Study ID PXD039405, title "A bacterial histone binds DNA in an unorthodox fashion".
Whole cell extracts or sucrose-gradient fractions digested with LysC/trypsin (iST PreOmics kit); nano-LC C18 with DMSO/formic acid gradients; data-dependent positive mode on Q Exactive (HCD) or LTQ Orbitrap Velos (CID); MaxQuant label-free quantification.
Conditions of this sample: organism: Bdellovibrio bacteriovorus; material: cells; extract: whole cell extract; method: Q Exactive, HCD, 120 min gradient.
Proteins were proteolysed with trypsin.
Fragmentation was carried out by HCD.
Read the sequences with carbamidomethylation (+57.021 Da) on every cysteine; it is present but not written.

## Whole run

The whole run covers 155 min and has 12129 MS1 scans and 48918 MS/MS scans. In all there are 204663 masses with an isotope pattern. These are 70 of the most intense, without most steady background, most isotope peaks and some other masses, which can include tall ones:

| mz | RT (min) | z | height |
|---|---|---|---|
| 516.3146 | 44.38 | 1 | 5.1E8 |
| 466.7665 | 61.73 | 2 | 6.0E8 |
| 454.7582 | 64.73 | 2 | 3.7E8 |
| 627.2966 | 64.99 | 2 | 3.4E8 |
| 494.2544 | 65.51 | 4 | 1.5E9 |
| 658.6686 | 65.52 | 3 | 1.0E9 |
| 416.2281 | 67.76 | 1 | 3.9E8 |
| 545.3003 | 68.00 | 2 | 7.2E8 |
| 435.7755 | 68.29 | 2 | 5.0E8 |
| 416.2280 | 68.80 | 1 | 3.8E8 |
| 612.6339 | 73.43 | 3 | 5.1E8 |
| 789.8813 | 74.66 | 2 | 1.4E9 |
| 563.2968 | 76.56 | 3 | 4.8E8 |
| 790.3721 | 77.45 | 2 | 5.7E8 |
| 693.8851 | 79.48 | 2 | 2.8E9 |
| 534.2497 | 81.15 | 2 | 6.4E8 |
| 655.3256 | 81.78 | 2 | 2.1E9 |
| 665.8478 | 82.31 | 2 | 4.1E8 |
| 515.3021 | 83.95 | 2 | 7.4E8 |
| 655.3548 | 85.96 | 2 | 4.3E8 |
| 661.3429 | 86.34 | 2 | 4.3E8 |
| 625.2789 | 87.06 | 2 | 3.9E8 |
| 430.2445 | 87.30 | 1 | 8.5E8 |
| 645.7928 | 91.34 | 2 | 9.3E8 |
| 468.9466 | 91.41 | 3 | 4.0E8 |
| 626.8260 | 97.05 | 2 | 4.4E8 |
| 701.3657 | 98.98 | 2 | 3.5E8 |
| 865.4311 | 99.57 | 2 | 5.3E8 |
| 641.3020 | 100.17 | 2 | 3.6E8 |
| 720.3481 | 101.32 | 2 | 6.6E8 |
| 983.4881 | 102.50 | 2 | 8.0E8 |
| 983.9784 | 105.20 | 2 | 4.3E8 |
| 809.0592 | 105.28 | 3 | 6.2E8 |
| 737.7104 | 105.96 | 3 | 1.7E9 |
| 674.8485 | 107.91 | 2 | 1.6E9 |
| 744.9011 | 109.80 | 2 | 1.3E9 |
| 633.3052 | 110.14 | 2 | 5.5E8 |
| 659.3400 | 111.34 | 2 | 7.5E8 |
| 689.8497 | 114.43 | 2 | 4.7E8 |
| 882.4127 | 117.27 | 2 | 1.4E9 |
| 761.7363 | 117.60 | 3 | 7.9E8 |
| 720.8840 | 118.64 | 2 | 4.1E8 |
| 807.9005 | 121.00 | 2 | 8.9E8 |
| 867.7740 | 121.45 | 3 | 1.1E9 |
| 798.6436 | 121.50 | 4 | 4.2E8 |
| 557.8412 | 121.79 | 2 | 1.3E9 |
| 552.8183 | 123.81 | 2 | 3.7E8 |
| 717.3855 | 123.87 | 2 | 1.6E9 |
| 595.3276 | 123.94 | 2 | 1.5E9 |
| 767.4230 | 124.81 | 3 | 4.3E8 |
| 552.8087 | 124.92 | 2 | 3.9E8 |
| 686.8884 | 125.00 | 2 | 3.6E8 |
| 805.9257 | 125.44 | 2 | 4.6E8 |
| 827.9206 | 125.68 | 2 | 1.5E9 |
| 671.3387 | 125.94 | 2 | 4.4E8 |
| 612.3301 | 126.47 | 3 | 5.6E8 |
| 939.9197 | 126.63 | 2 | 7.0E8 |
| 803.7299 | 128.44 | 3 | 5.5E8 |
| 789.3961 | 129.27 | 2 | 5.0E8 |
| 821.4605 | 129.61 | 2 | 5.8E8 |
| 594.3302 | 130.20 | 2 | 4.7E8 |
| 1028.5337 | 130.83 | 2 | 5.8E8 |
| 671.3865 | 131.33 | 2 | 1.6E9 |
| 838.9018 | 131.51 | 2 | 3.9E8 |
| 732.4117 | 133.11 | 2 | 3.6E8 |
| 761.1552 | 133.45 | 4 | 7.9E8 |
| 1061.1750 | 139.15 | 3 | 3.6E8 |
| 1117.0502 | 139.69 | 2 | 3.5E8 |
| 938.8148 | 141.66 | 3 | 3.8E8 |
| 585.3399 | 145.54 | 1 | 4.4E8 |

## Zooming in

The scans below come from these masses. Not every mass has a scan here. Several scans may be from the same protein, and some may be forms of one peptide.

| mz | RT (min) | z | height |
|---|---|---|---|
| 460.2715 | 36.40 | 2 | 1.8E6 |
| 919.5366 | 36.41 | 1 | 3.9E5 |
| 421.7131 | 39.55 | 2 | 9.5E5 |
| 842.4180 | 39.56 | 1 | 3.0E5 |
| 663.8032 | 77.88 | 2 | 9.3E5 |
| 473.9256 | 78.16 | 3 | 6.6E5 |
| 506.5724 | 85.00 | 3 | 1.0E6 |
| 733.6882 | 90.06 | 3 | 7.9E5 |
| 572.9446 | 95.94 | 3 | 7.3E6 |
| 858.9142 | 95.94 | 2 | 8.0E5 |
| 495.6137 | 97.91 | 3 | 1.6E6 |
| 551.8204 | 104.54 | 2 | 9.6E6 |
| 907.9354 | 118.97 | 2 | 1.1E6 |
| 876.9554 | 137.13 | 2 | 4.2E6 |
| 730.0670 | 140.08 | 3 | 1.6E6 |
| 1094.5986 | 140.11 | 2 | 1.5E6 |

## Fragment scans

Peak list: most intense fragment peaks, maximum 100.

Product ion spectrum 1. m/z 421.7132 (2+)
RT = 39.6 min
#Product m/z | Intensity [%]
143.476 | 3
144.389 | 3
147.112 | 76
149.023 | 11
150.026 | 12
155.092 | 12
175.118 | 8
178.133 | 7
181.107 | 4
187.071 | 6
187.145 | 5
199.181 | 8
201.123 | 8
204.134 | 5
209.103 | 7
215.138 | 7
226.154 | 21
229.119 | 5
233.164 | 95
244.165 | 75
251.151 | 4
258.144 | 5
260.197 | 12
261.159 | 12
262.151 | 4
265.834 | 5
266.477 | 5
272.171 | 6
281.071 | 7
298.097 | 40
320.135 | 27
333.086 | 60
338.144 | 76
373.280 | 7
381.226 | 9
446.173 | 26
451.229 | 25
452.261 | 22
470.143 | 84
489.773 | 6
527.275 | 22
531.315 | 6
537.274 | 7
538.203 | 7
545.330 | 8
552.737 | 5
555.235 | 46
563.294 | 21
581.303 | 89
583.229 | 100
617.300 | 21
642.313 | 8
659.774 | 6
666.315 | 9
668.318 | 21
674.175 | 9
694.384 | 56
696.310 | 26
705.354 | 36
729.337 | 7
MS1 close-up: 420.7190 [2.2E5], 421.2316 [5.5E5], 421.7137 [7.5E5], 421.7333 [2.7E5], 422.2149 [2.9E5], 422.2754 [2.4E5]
Fragment annotation: 147.112 = y1 +K; 260.197 = y2 +L; 373.280 = y3 +L; 545.330 = y5 +GD; 705.354 = y6 +C; 298.097 = b2 +HC; 470.143 = b4 +GD; 583.229 = b5 +L; 696.310 = b6 +L; 555.235 = a5; 668.318 = a6; 333.086 = int CGD; 446.173 = int CGDL
Rank 1: HCGDLLK
Conf.: 99%
Likely interfering peptide: FLEAHPK (2+, m/z 421.23): 244.165 = y2; 261.159 = b2; 381.226 = y3; 452.261 = y4; 581.303 = y5; 694.384 = y6

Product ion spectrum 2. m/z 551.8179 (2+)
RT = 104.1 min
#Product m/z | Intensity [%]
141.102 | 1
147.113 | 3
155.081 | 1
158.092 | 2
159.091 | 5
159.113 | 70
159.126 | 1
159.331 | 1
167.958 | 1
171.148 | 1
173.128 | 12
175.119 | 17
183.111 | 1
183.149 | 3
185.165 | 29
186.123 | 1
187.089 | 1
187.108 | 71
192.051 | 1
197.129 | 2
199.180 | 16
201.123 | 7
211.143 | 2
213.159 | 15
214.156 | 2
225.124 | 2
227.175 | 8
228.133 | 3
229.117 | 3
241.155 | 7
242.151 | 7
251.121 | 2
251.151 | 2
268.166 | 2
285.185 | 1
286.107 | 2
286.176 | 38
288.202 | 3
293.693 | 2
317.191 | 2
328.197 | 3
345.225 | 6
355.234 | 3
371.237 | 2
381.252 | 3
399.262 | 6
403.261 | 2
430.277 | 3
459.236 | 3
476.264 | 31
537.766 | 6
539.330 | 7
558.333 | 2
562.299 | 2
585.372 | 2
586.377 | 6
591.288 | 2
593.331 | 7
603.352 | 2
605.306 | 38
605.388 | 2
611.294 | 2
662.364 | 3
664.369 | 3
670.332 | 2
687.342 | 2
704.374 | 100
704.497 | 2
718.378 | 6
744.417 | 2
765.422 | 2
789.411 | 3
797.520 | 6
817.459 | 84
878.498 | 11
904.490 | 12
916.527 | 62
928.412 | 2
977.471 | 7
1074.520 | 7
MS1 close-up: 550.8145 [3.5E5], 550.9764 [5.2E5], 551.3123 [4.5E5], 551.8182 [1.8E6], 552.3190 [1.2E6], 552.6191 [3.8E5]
Fragment annotation: 175.119 = y1 +R; 288.202 = y2 +L; 345.225 = y3 +G; 476.264 = y4 +M; 605.306 = y5 +E; 704.374 = y6 +V; 817.459 = y7 +I; 916.527 = y8 +V; 187.108 = b2 +SV; 286.176 = b3 +V; 399.262 = b4 +I; 158.092 = y1-NH3; 328.197 = y3-NH3; 459.236 = y4-NH3; 687.342 = y6-NH3; 268.166 = b3-H2O; 381.252 = b4-H2O; 159.113 = a2; 185.165 = int VI-CO; 201.123 = int VE-CO; 213.159 = int VI; 229.117 = int VE
Rank 1: SVVIVEMGLR
Conf.: 99%

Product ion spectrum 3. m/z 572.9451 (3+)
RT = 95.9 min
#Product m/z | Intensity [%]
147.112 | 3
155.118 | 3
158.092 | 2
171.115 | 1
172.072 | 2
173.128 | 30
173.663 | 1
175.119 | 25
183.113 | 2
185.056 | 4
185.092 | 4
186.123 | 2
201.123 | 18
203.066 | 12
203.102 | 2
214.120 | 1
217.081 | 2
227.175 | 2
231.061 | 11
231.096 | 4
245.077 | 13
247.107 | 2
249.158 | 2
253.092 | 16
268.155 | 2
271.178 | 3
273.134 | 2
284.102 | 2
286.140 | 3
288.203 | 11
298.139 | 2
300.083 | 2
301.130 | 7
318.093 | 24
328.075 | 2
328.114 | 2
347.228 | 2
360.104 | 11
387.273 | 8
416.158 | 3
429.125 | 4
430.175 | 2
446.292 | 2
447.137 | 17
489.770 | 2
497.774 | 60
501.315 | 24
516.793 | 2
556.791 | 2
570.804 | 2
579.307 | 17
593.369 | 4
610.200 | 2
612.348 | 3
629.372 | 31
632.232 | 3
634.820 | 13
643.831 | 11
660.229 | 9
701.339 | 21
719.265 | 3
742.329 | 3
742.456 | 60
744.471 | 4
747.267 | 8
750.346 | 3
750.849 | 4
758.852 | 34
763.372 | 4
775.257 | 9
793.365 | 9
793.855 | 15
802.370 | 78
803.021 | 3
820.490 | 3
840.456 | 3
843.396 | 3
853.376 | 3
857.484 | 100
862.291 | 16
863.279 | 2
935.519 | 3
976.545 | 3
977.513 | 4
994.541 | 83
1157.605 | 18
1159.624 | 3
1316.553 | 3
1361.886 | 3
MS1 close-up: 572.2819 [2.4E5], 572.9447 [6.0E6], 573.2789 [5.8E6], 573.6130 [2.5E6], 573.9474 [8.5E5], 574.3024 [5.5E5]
Fragment annotation: 175.119 = y1 +R; 288.203 = y2 +I; 387.273 = y3 +V; 501.315 = y4 +N; 629.372 = y5 +Q; 742.456 = y6 +L; 857.484 = y7 +D; 994.541 = y8 +H; 497.774 = y8^2+; 1157.605 = y9 +Y; 579.307 = y9^2+; 643.831 = y10^2+ +E; 701.339 = y11^2+ +D; 758.852 = y12^2+ +D; 802.370 = y13^2+ +S; 201.123 = b2 +LS; 158.092 = y1-NH3; 271.178 = y2-NH3; 612.348 = y5-NH3; 840.456 = y7-NH3; 977.513 = y8-NH3; 634.820 = y10-H2O^2+; 750.346 = y12-NH3^2+; 793.365 = y13-H2O^2+; 793.855 = y13-NH3^2+; 183.113 = b2-H2O; 298.139 = b3-H2O; 173.128 = a2; 185.056 = int SD-H2O; 186.123 = int NV-CO; 203.066 = int SD; 214.120 = int NV; 217.081 = int DE-CO; 231.061 = int DD; 245.077 = int DE; 253.092 = int HD; 273.134 = int YH-CO; 300.083 = int SDD-H2O; 301.130 = int YH; 318.093 = int SDD; 360.104 = int DDE; 416.158 = int YHD; 430.175 = int EYH; 447.137 = int SDDE; 750.849 = y12-NH3^2+ isotope
Rank 1: LSDDEYHDLQNVIR
Conf.: 99%

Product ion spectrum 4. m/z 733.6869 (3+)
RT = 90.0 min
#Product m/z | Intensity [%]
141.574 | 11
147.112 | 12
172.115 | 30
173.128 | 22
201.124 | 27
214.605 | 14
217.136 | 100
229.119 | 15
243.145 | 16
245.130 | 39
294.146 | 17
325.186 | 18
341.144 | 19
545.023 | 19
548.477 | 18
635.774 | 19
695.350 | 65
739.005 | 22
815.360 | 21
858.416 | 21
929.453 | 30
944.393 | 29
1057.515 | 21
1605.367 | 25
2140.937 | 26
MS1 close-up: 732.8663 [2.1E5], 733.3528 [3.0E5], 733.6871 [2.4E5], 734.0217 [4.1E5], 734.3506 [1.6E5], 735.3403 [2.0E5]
Fragment annotation: none
Rank 1: no confident match

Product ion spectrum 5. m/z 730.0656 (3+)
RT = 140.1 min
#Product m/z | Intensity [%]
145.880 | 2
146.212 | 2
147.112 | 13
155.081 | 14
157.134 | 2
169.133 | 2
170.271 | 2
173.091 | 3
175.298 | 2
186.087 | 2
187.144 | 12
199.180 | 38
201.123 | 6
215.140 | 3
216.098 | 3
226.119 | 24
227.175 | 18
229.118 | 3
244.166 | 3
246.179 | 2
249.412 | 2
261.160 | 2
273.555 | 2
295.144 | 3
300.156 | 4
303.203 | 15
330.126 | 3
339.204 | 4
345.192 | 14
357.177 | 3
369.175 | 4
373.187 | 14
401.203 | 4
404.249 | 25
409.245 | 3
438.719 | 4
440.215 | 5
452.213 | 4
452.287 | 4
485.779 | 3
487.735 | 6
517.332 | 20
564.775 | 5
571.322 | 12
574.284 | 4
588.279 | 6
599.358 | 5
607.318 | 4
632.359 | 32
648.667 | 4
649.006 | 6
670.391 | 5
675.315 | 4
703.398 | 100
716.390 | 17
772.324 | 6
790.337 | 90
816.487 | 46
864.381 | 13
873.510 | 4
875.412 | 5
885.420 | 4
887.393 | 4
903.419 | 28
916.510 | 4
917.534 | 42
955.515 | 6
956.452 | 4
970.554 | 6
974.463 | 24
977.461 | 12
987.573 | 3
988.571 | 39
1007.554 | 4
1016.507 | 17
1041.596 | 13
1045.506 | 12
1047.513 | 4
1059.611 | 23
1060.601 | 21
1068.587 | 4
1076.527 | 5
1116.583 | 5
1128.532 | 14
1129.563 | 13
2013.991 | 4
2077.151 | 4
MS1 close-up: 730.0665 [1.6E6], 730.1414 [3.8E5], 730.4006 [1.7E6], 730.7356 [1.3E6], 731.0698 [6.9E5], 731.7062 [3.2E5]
Fragment annotation: 147.112 = y1 +K; 246.179 = y2 +V; 303.203 = y3 +G; 404.249 = y4 +T; 517.332 = y5 +I; 632.359 = y6 +D; 703.398 = y7 +A; 816.487 = y8 +L; 917.534 = y9 +T; 988.571 = y10 +A; 1059.611 = y11 +A; 227.175 = b2 +LL; 452.287 = b5 +PGA; 599.358 = b6 +F; 1016.507 = b10; 970.554 = y10-H2O; 485.779 = y10-H2O^2+; 1041.596 = y11-H2O; 199.180 = a2; 155.081 = int PG; 173.091 = int AT; 187.144 = int TL-CO; 201.123 = int DI-CO; 215.140 = int TL; 216.098 = int SQ; 226.119 = int PGA; 229.118 = int DI; 300.156 = int DIA; 339.204 = int LPGA; 373.187 = int PGAF; 401.203 = int TLAD; 588.279 = int PGAFSQ
Rank 1: LLPGAFSQSDIAATLADITGVK
Conf.: 99%

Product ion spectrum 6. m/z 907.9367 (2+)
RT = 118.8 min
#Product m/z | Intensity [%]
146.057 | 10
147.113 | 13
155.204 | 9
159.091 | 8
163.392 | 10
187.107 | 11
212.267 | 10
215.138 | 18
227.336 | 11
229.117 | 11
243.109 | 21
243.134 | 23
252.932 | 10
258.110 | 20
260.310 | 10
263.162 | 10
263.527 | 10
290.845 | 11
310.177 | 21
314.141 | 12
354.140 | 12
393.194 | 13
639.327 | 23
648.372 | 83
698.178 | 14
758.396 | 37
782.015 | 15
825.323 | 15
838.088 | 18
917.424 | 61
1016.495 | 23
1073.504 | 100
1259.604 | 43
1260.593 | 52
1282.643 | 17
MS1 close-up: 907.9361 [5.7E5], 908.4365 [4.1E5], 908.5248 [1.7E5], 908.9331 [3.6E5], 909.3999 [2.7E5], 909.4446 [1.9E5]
Fragment annotation: 147.113 = y1 +K; 310.177 = y2 +Y; 639.327 = y5 +TDL; 917.424 = y7 +YD; 1016.495 = y8 +V; 1073.504 = y9 +G; 1259.604 = y10 +W; 243.134 = b2 +LE; 215.138 = a2; 229.117 = int DL; 243.109 = int QN; 258.110 = int EQ; 159.091 = immonium W
Rank 1: LEQNAWGVYDTDLYK
Conf.: 99%

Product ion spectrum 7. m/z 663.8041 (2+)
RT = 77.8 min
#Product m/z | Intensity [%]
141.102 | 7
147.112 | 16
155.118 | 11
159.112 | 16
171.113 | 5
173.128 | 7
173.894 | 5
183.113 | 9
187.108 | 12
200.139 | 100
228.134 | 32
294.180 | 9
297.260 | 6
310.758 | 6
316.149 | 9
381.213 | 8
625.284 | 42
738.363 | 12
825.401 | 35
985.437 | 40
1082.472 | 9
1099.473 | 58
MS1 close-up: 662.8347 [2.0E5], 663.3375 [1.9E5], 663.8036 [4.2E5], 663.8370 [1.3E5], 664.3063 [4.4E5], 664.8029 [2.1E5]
Fragment annotation: 147.112 = y1 +K; 294.180 = y2 +F; 381.213 = y3 +S; 625.284 = y5 +DE; 738.363 = y6 +I; 825.401 = y7 +S; 985.437 = y8 +C; 1099.473 = y9 +N; 228.134 = b2 +NI; 200.139 = a2; 316.149 = int SID
Rank 1: NINCSIDESFK
Conf.: 99%

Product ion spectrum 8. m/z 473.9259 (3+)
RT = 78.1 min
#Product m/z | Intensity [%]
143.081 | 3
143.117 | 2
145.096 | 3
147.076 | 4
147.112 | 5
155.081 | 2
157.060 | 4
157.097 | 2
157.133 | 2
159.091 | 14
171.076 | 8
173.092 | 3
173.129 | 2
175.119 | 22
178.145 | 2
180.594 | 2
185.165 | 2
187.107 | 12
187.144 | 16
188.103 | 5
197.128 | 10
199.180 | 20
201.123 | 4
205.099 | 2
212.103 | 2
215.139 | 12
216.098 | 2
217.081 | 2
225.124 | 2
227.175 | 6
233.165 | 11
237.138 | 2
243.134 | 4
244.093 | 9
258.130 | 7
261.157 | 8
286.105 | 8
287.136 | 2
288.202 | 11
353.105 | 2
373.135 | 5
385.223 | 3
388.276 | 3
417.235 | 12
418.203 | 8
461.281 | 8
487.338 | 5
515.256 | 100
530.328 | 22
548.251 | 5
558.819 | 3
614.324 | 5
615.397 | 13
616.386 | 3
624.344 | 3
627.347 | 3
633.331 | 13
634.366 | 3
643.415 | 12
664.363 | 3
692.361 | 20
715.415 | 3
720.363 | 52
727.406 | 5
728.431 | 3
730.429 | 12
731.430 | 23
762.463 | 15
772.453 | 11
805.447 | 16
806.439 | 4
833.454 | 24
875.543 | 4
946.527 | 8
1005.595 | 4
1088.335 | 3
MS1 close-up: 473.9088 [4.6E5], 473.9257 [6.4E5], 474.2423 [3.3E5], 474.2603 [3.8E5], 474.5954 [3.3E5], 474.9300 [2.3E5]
Fragment annotation: 175.119 = y1 +R; 418.203 = y3 +NE; 515.256 = y4 +P; 258.130 = y4^2+; 614.324 = y5 +V; 727.406 = y6 +L; 692.361 = b6; 805.447 = b7 +L; 287.136 = y2-NH3; 664.363 = a6
Rank 1: KTEFSVLVPNER selected as M+1
Conf.: 70%
Could also be: ATDQEIFQAIRK - 15%
Different peptides fit this precursor.

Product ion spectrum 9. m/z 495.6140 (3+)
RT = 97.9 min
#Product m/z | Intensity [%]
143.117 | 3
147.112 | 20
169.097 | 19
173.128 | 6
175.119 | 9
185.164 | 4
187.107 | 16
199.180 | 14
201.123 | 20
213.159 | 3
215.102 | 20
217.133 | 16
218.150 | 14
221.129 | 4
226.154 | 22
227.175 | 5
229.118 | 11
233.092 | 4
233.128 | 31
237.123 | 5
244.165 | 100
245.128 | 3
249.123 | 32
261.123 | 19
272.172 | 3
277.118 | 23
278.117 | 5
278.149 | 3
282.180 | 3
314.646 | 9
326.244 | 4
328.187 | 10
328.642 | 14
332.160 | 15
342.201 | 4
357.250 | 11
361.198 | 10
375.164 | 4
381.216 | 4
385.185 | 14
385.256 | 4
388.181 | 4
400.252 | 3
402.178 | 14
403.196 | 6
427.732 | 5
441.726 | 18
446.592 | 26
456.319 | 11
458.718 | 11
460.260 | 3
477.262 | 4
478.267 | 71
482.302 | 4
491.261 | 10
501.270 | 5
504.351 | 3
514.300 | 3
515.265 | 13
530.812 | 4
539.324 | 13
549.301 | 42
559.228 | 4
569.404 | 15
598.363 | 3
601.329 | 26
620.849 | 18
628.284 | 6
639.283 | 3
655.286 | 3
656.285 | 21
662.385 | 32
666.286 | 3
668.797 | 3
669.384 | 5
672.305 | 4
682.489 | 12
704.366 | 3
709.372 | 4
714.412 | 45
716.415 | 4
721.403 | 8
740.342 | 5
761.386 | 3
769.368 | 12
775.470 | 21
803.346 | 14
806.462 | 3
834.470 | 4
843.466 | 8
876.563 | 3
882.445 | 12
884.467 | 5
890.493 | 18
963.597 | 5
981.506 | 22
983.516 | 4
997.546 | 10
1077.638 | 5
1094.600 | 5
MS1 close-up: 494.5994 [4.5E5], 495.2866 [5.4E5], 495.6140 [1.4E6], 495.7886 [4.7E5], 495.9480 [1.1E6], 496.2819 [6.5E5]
Fragment annotation: 147.112 = y1 +K; 244.165 = y2 +P; 357.250 = y3 +L; 456.319 = y4 +V; 569.404 = y5 +L; 682.489 = y6 +L; 876.563 = y8 +GH; 963.597 = y9 +S; 482.302 = y9^2+; 1077.638 = y10 +N; 539.324 = y10^2+; 620.849 = y11^2+ +Y; 669.384 = y12^2+ +P; 446.592 = y12^3+; 245.128 = b2 +FP; 666.286 = b6; 803.346 = b7 +H; 402.178 = b7^2+; 458.718 = b8^2+ +L; 515.265 = b9^2+ +L; 226.154 = y2-H2O; 530.812 = y10-NH3^2+; 217.133 = a2; 326.244 = int LLV; 375.164 = int PYN
Rank 1: FPYNSGHLLVLPK
Conf.: 99%
Likely interfering peptide: FELSEIPR (2+, m/z 495.77): 175.119 = y1; 272.172 = y2; 277.118 = b2; 385.256 = y3; 514.300 = y4; 601.329 = y5; 714.412 = y6

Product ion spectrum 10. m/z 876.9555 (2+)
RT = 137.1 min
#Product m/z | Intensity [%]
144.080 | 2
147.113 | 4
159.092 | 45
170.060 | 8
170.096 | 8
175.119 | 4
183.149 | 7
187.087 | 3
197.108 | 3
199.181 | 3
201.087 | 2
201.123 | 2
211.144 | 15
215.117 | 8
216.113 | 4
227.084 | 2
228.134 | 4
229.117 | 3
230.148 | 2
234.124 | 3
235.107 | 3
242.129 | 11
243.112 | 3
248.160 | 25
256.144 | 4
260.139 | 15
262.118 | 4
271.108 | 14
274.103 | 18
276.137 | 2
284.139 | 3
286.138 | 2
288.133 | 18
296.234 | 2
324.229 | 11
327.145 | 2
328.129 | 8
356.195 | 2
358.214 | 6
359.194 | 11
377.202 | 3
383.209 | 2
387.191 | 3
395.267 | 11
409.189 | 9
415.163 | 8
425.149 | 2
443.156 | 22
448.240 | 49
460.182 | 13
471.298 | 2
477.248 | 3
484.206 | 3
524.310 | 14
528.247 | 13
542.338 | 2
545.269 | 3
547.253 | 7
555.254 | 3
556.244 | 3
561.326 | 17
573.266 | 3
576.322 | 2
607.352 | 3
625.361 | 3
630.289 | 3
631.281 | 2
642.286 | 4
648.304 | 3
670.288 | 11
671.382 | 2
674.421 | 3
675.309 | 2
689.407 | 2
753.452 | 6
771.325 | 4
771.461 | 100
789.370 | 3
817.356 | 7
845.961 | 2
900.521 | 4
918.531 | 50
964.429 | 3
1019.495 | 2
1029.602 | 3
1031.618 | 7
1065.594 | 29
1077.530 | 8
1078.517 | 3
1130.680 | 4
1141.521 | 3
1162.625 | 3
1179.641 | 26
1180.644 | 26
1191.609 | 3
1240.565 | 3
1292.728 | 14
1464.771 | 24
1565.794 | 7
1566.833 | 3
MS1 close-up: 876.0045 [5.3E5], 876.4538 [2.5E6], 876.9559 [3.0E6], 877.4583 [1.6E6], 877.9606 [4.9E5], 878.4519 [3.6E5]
Fragment annotation: 147.113 = y1 +K; 248.160 = y2 +T; 377.202 = y3 +E; 448.240 = y4 +A; 561.326 = y5 +I; 771.461 = y7 +PL; 918.531 = y8 +F; 1065.594 = y9 +F; 1179.641 = y10 +N; 1292.728 = y11 +L; 1464.771 = y13 +GD; 288.133 = b2 +WT; 460.182 = b4 +GD; 573.266 = b5 +L; 230.148 = y2-H2O; 359.194 = y3-H2O; 753.452 = y7-H2O; 900.521 = y8-H2O; 1162.625 = y10-NH3; 327.145 = b3-H2O; 555.254 = b5-H2O; 670.288 = b6-NH3; 817.356 = b7-NH3; 964.429 = b8-NH3; 260.139 = a2; 545.269 = a5; 183.149 = int PL-CO; 201.087 = int AE; 201.123 = int DL-CO; 211.144 = int PL; 228.134 = int LN; 229.117 = int DL; 234.124 = int NF-CO; 262.118 = int NF; 274.103 = int TGD; 286.138 = int GDL; 324.229 = int PLI; 358.214 = int FPL; 395.267 = int PLIA; 409.189 = int NFF; 471.298 = int FPLI; 524.310 = int PLIAE; 159.092 = immonium W; 1180.644 = y10 isotope
Rank 1: WTGDLNFFPLIAETK selected as M+1
Conf.: 99%

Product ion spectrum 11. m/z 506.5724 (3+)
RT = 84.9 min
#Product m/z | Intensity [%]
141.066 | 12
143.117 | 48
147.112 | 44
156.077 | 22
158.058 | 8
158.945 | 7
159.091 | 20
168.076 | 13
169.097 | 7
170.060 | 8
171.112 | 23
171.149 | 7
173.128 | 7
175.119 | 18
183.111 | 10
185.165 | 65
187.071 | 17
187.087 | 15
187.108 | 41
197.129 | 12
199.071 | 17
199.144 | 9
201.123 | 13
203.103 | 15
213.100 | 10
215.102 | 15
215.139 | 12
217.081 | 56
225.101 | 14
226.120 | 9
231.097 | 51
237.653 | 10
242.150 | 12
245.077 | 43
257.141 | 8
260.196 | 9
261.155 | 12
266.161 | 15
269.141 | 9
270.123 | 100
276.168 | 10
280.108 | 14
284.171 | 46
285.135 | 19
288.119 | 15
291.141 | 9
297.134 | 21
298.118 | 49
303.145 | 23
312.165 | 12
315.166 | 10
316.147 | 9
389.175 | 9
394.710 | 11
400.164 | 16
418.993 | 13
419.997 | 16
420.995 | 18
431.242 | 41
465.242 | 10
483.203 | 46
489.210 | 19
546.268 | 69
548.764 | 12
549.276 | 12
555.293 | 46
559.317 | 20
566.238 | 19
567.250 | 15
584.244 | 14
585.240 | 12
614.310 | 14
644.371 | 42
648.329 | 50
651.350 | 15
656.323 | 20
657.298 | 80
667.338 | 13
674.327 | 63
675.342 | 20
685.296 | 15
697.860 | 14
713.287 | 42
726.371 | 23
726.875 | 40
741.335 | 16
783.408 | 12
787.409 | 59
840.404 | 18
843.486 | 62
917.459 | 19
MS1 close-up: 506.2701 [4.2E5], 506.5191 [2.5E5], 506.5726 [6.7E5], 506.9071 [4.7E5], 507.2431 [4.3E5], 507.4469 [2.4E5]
Fragment annotation: 147.112 = y1 +K; 284.171 = y2 +H; 431.242 = y3 +F; 546.268 = y4 +D; 674.327 = y5 +Q; 787.409 = y6 +L; 266.161 = y2-H2O; 656.323 = y5-H2O; 657.298 = y5-NH3; 297.134 = b2-H2O; 298.118 = b2-NH3; 483.203 = b4-H2O; 584.244 = b5-H2O; 585.240 = b5-NH3; 713.287 = b6-H2O; 288.119 = int ADT; 400.164 = int DFH; 159.091 = immonium W
Rank 1: QWADTELQDFHK
Conf.: 99%

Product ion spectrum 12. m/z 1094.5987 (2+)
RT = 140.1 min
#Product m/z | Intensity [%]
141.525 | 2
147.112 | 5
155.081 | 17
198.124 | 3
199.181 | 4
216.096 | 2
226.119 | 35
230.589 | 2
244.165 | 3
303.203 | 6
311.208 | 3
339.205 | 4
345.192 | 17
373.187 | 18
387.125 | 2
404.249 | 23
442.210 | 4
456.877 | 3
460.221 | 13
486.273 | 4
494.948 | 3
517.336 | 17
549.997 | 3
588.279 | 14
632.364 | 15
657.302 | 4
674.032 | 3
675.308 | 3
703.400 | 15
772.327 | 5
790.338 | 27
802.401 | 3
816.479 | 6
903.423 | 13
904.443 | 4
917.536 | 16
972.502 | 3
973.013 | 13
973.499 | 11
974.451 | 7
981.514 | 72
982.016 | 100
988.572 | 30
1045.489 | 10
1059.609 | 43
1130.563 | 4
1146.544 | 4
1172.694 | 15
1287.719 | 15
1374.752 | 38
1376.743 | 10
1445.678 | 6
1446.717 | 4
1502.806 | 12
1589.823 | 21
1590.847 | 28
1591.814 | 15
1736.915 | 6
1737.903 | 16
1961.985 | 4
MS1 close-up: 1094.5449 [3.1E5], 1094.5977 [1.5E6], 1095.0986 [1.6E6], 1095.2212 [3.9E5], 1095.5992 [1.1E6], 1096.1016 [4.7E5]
The same neutral mass as scan 5, in a different charge state and at about the same time. Shared peaks include that scan's y4, y5, y6, y7, y8, y9, y10 and y11.
Fragment annotation: 147.112 = y1 +K; 303.203 = y3 +GV; 404.249 = y4 +T; 517.336 = y5 +I; 632.364 = y6 +D; 703.400 = y7 +A; 816.479 = y8 +L; 917.536 = y9 +T; 988.572 = y10 +A; 1059.609 = y11 +A; 1172.694 = y12 +I; 1287.719 = y13 +D; 1374.752 = y14 +S; 1502.806 = y15 +Q; 1589.823 = y16 +S; 1736.915 = y17 +F; 981.514 = y20^2+ +PGA; 972.502 = y20-H2O^2+; 973.013 = y20-NH3^2+; 199.181 = a2; 155.081 = int PG; 216.096 = int SQ; 226.119 = int PGA; 339.205 = int LPGA; 373.187 = int PGAF; 460.221 = int PGAFS; 588.279 = int PGAFSQ; 982.016 = y20^2+ isotope
Rank 1: LLPGAFSQSDIAATLADITGVK
Conf.: 99%

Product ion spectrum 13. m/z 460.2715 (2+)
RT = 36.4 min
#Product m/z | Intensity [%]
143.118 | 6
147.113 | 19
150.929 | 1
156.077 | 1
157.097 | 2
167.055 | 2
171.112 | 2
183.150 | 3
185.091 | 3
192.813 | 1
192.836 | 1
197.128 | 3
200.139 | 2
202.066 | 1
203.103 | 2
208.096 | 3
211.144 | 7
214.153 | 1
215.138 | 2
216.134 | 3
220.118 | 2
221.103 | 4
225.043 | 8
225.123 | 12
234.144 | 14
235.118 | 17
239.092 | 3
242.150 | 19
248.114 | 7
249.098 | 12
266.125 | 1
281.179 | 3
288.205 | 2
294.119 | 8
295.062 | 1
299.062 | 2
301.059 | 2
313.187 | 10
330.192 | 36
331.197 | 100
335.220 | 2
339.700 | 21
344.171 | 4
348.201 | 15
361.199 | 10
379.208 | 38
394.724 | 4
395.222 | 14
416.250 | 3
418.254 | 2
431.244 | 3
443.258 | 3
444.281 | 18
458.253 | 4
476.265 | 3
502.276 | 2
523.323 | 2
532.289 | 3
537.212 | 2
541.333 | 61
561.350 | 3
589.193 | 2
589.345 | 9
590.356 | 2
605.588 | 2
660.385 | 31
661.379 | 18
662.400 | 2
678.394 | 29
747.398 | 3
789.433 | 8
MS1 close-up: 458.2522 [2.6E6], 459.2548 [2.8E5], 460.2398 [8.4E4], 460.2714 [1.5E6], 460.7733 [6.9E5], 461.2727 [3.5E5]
Fragment annotation: 147.113 = y1 +K; 234.144 = y2 +S; 331.197 = y3 +P; 444.281 = y4 +L; 541.333 = y5 +P; 678.394 = y6 +H; 339.700 = y6^2+; 242.150 = b2 +IQ; 379.208 = b3 +H; 476.265 = b4 +P; 589.345 = b5 +L; 216.134 = y2-H2O; 313.187 = y3-H2O; 523.323 = y5-H2O; 660.385 = y6-H2O; 394.724 = y7-H2O^2+; 225.123 = b2-NH3; 361.199 = b3-H2O; 458.253 = b4-H2O; 214.153 = a2; 561.350 = a5; 157.097 = int PS-CO; 183.150 = int PL-CO; 185.091 = int PS; 211.144 = int PL; 235.118 = int HP; 266.125 = int QH; 348.201 = int HPL
Rank 1: IQHPLPSK
Conf.: 99%

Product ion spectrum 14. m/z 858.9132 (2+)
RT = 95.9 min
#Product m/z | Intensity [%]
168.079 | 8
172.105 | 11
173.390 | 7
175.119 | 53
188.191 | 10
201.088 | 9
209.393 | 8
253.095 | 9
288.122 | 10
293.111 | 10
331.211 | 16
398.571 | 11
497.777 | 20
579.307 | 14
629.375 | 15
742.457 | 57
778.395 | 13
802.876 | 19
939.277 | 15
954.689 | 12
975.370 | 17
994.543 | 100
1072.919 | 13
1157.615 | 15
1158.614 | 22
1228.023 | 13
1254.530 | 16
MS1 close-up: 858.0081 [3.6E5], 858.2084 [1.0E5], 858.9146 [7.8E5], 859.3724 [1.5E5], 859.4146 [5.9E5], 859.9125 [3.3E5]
The same neutral mass as scan 3, at another charge and at about the same time. Recurring here: that scan's y1, y5, y6, y8, y8^2+, y9 and y9^2+.
Fragment annotation: 175.119 = y1 +R; 629.375 = y5; 742.457 = y6 +L; 994.543 = y8 +HD; 497.777 = y8^2+; 1157.615 = y9 +Y; 579.307 = y9^2+; 975.370 = b8; 253.095 = int HD; 293.111 = int EY
Rank 1: LSDDEYHDLQNVIR
Conf.: 90%

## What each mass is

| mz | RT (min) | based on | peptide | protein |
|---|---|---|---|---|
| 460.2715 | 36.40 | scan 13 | IQHPLPSK | mvaB |
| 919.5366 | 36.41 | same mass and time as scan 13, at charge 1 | IQHPLPSK | mvaB |
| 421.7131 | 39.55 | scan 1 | HCGDLLK | hit |
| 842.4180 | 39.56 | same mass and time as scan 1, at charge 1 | HCGDLLK | hit |
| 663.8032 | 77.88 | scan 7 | NINCSIDESFK | mvaB |
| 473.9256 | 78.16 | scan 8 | KTEFSVLVPNER selected as M+1 (uncertain) | mvaB, if the peptide is right |
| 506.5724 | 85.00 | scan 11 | QWADTELQDFHK | Phosphoglycerol transferase (Q6MMG1) |
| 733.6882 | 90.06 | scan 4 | unassigned | - |
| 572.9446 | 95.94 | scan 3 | LSDDEYHDLQNVIR | hit |
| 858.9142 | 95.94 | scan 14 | LSDDEYHDLQNVIR | hit |
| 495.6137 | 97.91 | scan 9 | FPYNSGHLLVLPK | hit |
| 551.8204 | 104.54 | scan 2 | SVVIVEMGLR | mvaB |
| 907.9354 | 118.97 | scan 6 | LEQNAWGVYDTDLYK | Phosphoglycerol transferase (Q6MMG1) |
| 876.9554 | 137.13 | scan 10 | WTGDLNFFPLIAETK selected as M+1 | hit |
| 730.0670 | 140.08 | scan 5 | LLPGAFSQSDIAATLADITGVK | Phosphoglycerol transferase (Q6MMG1) |
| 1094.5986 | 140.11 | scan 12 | LLPGAFSQSDIAATLADITGVK | Phosphoglycerol transferase (Q6MMG1) |

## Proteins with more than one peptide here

- Scans 1, 3, 9, 10 and 14: 4 peptides of Hit family hydrolase (hit, Q6MP02). These scans cover residues 54-66, 68-88 and 129-143 of its 164 residues.
- Scans 2, 7 and 13: 3 peptides of Hydroxymethylglutaryl-CoA lyase (mvaB, Q6MHG9). These scans cover residues 4-13, 117-127 and 289-296 of its 311 residues. Scan 8 may belong here too.
- Scans 5, 6, 11 and 12: 3 peptides of Phosphoglycerol transferase (Bd1670, Q6MMG1). These scans cover residues 381-395, 436-447 and 501-522 of its 609 residues.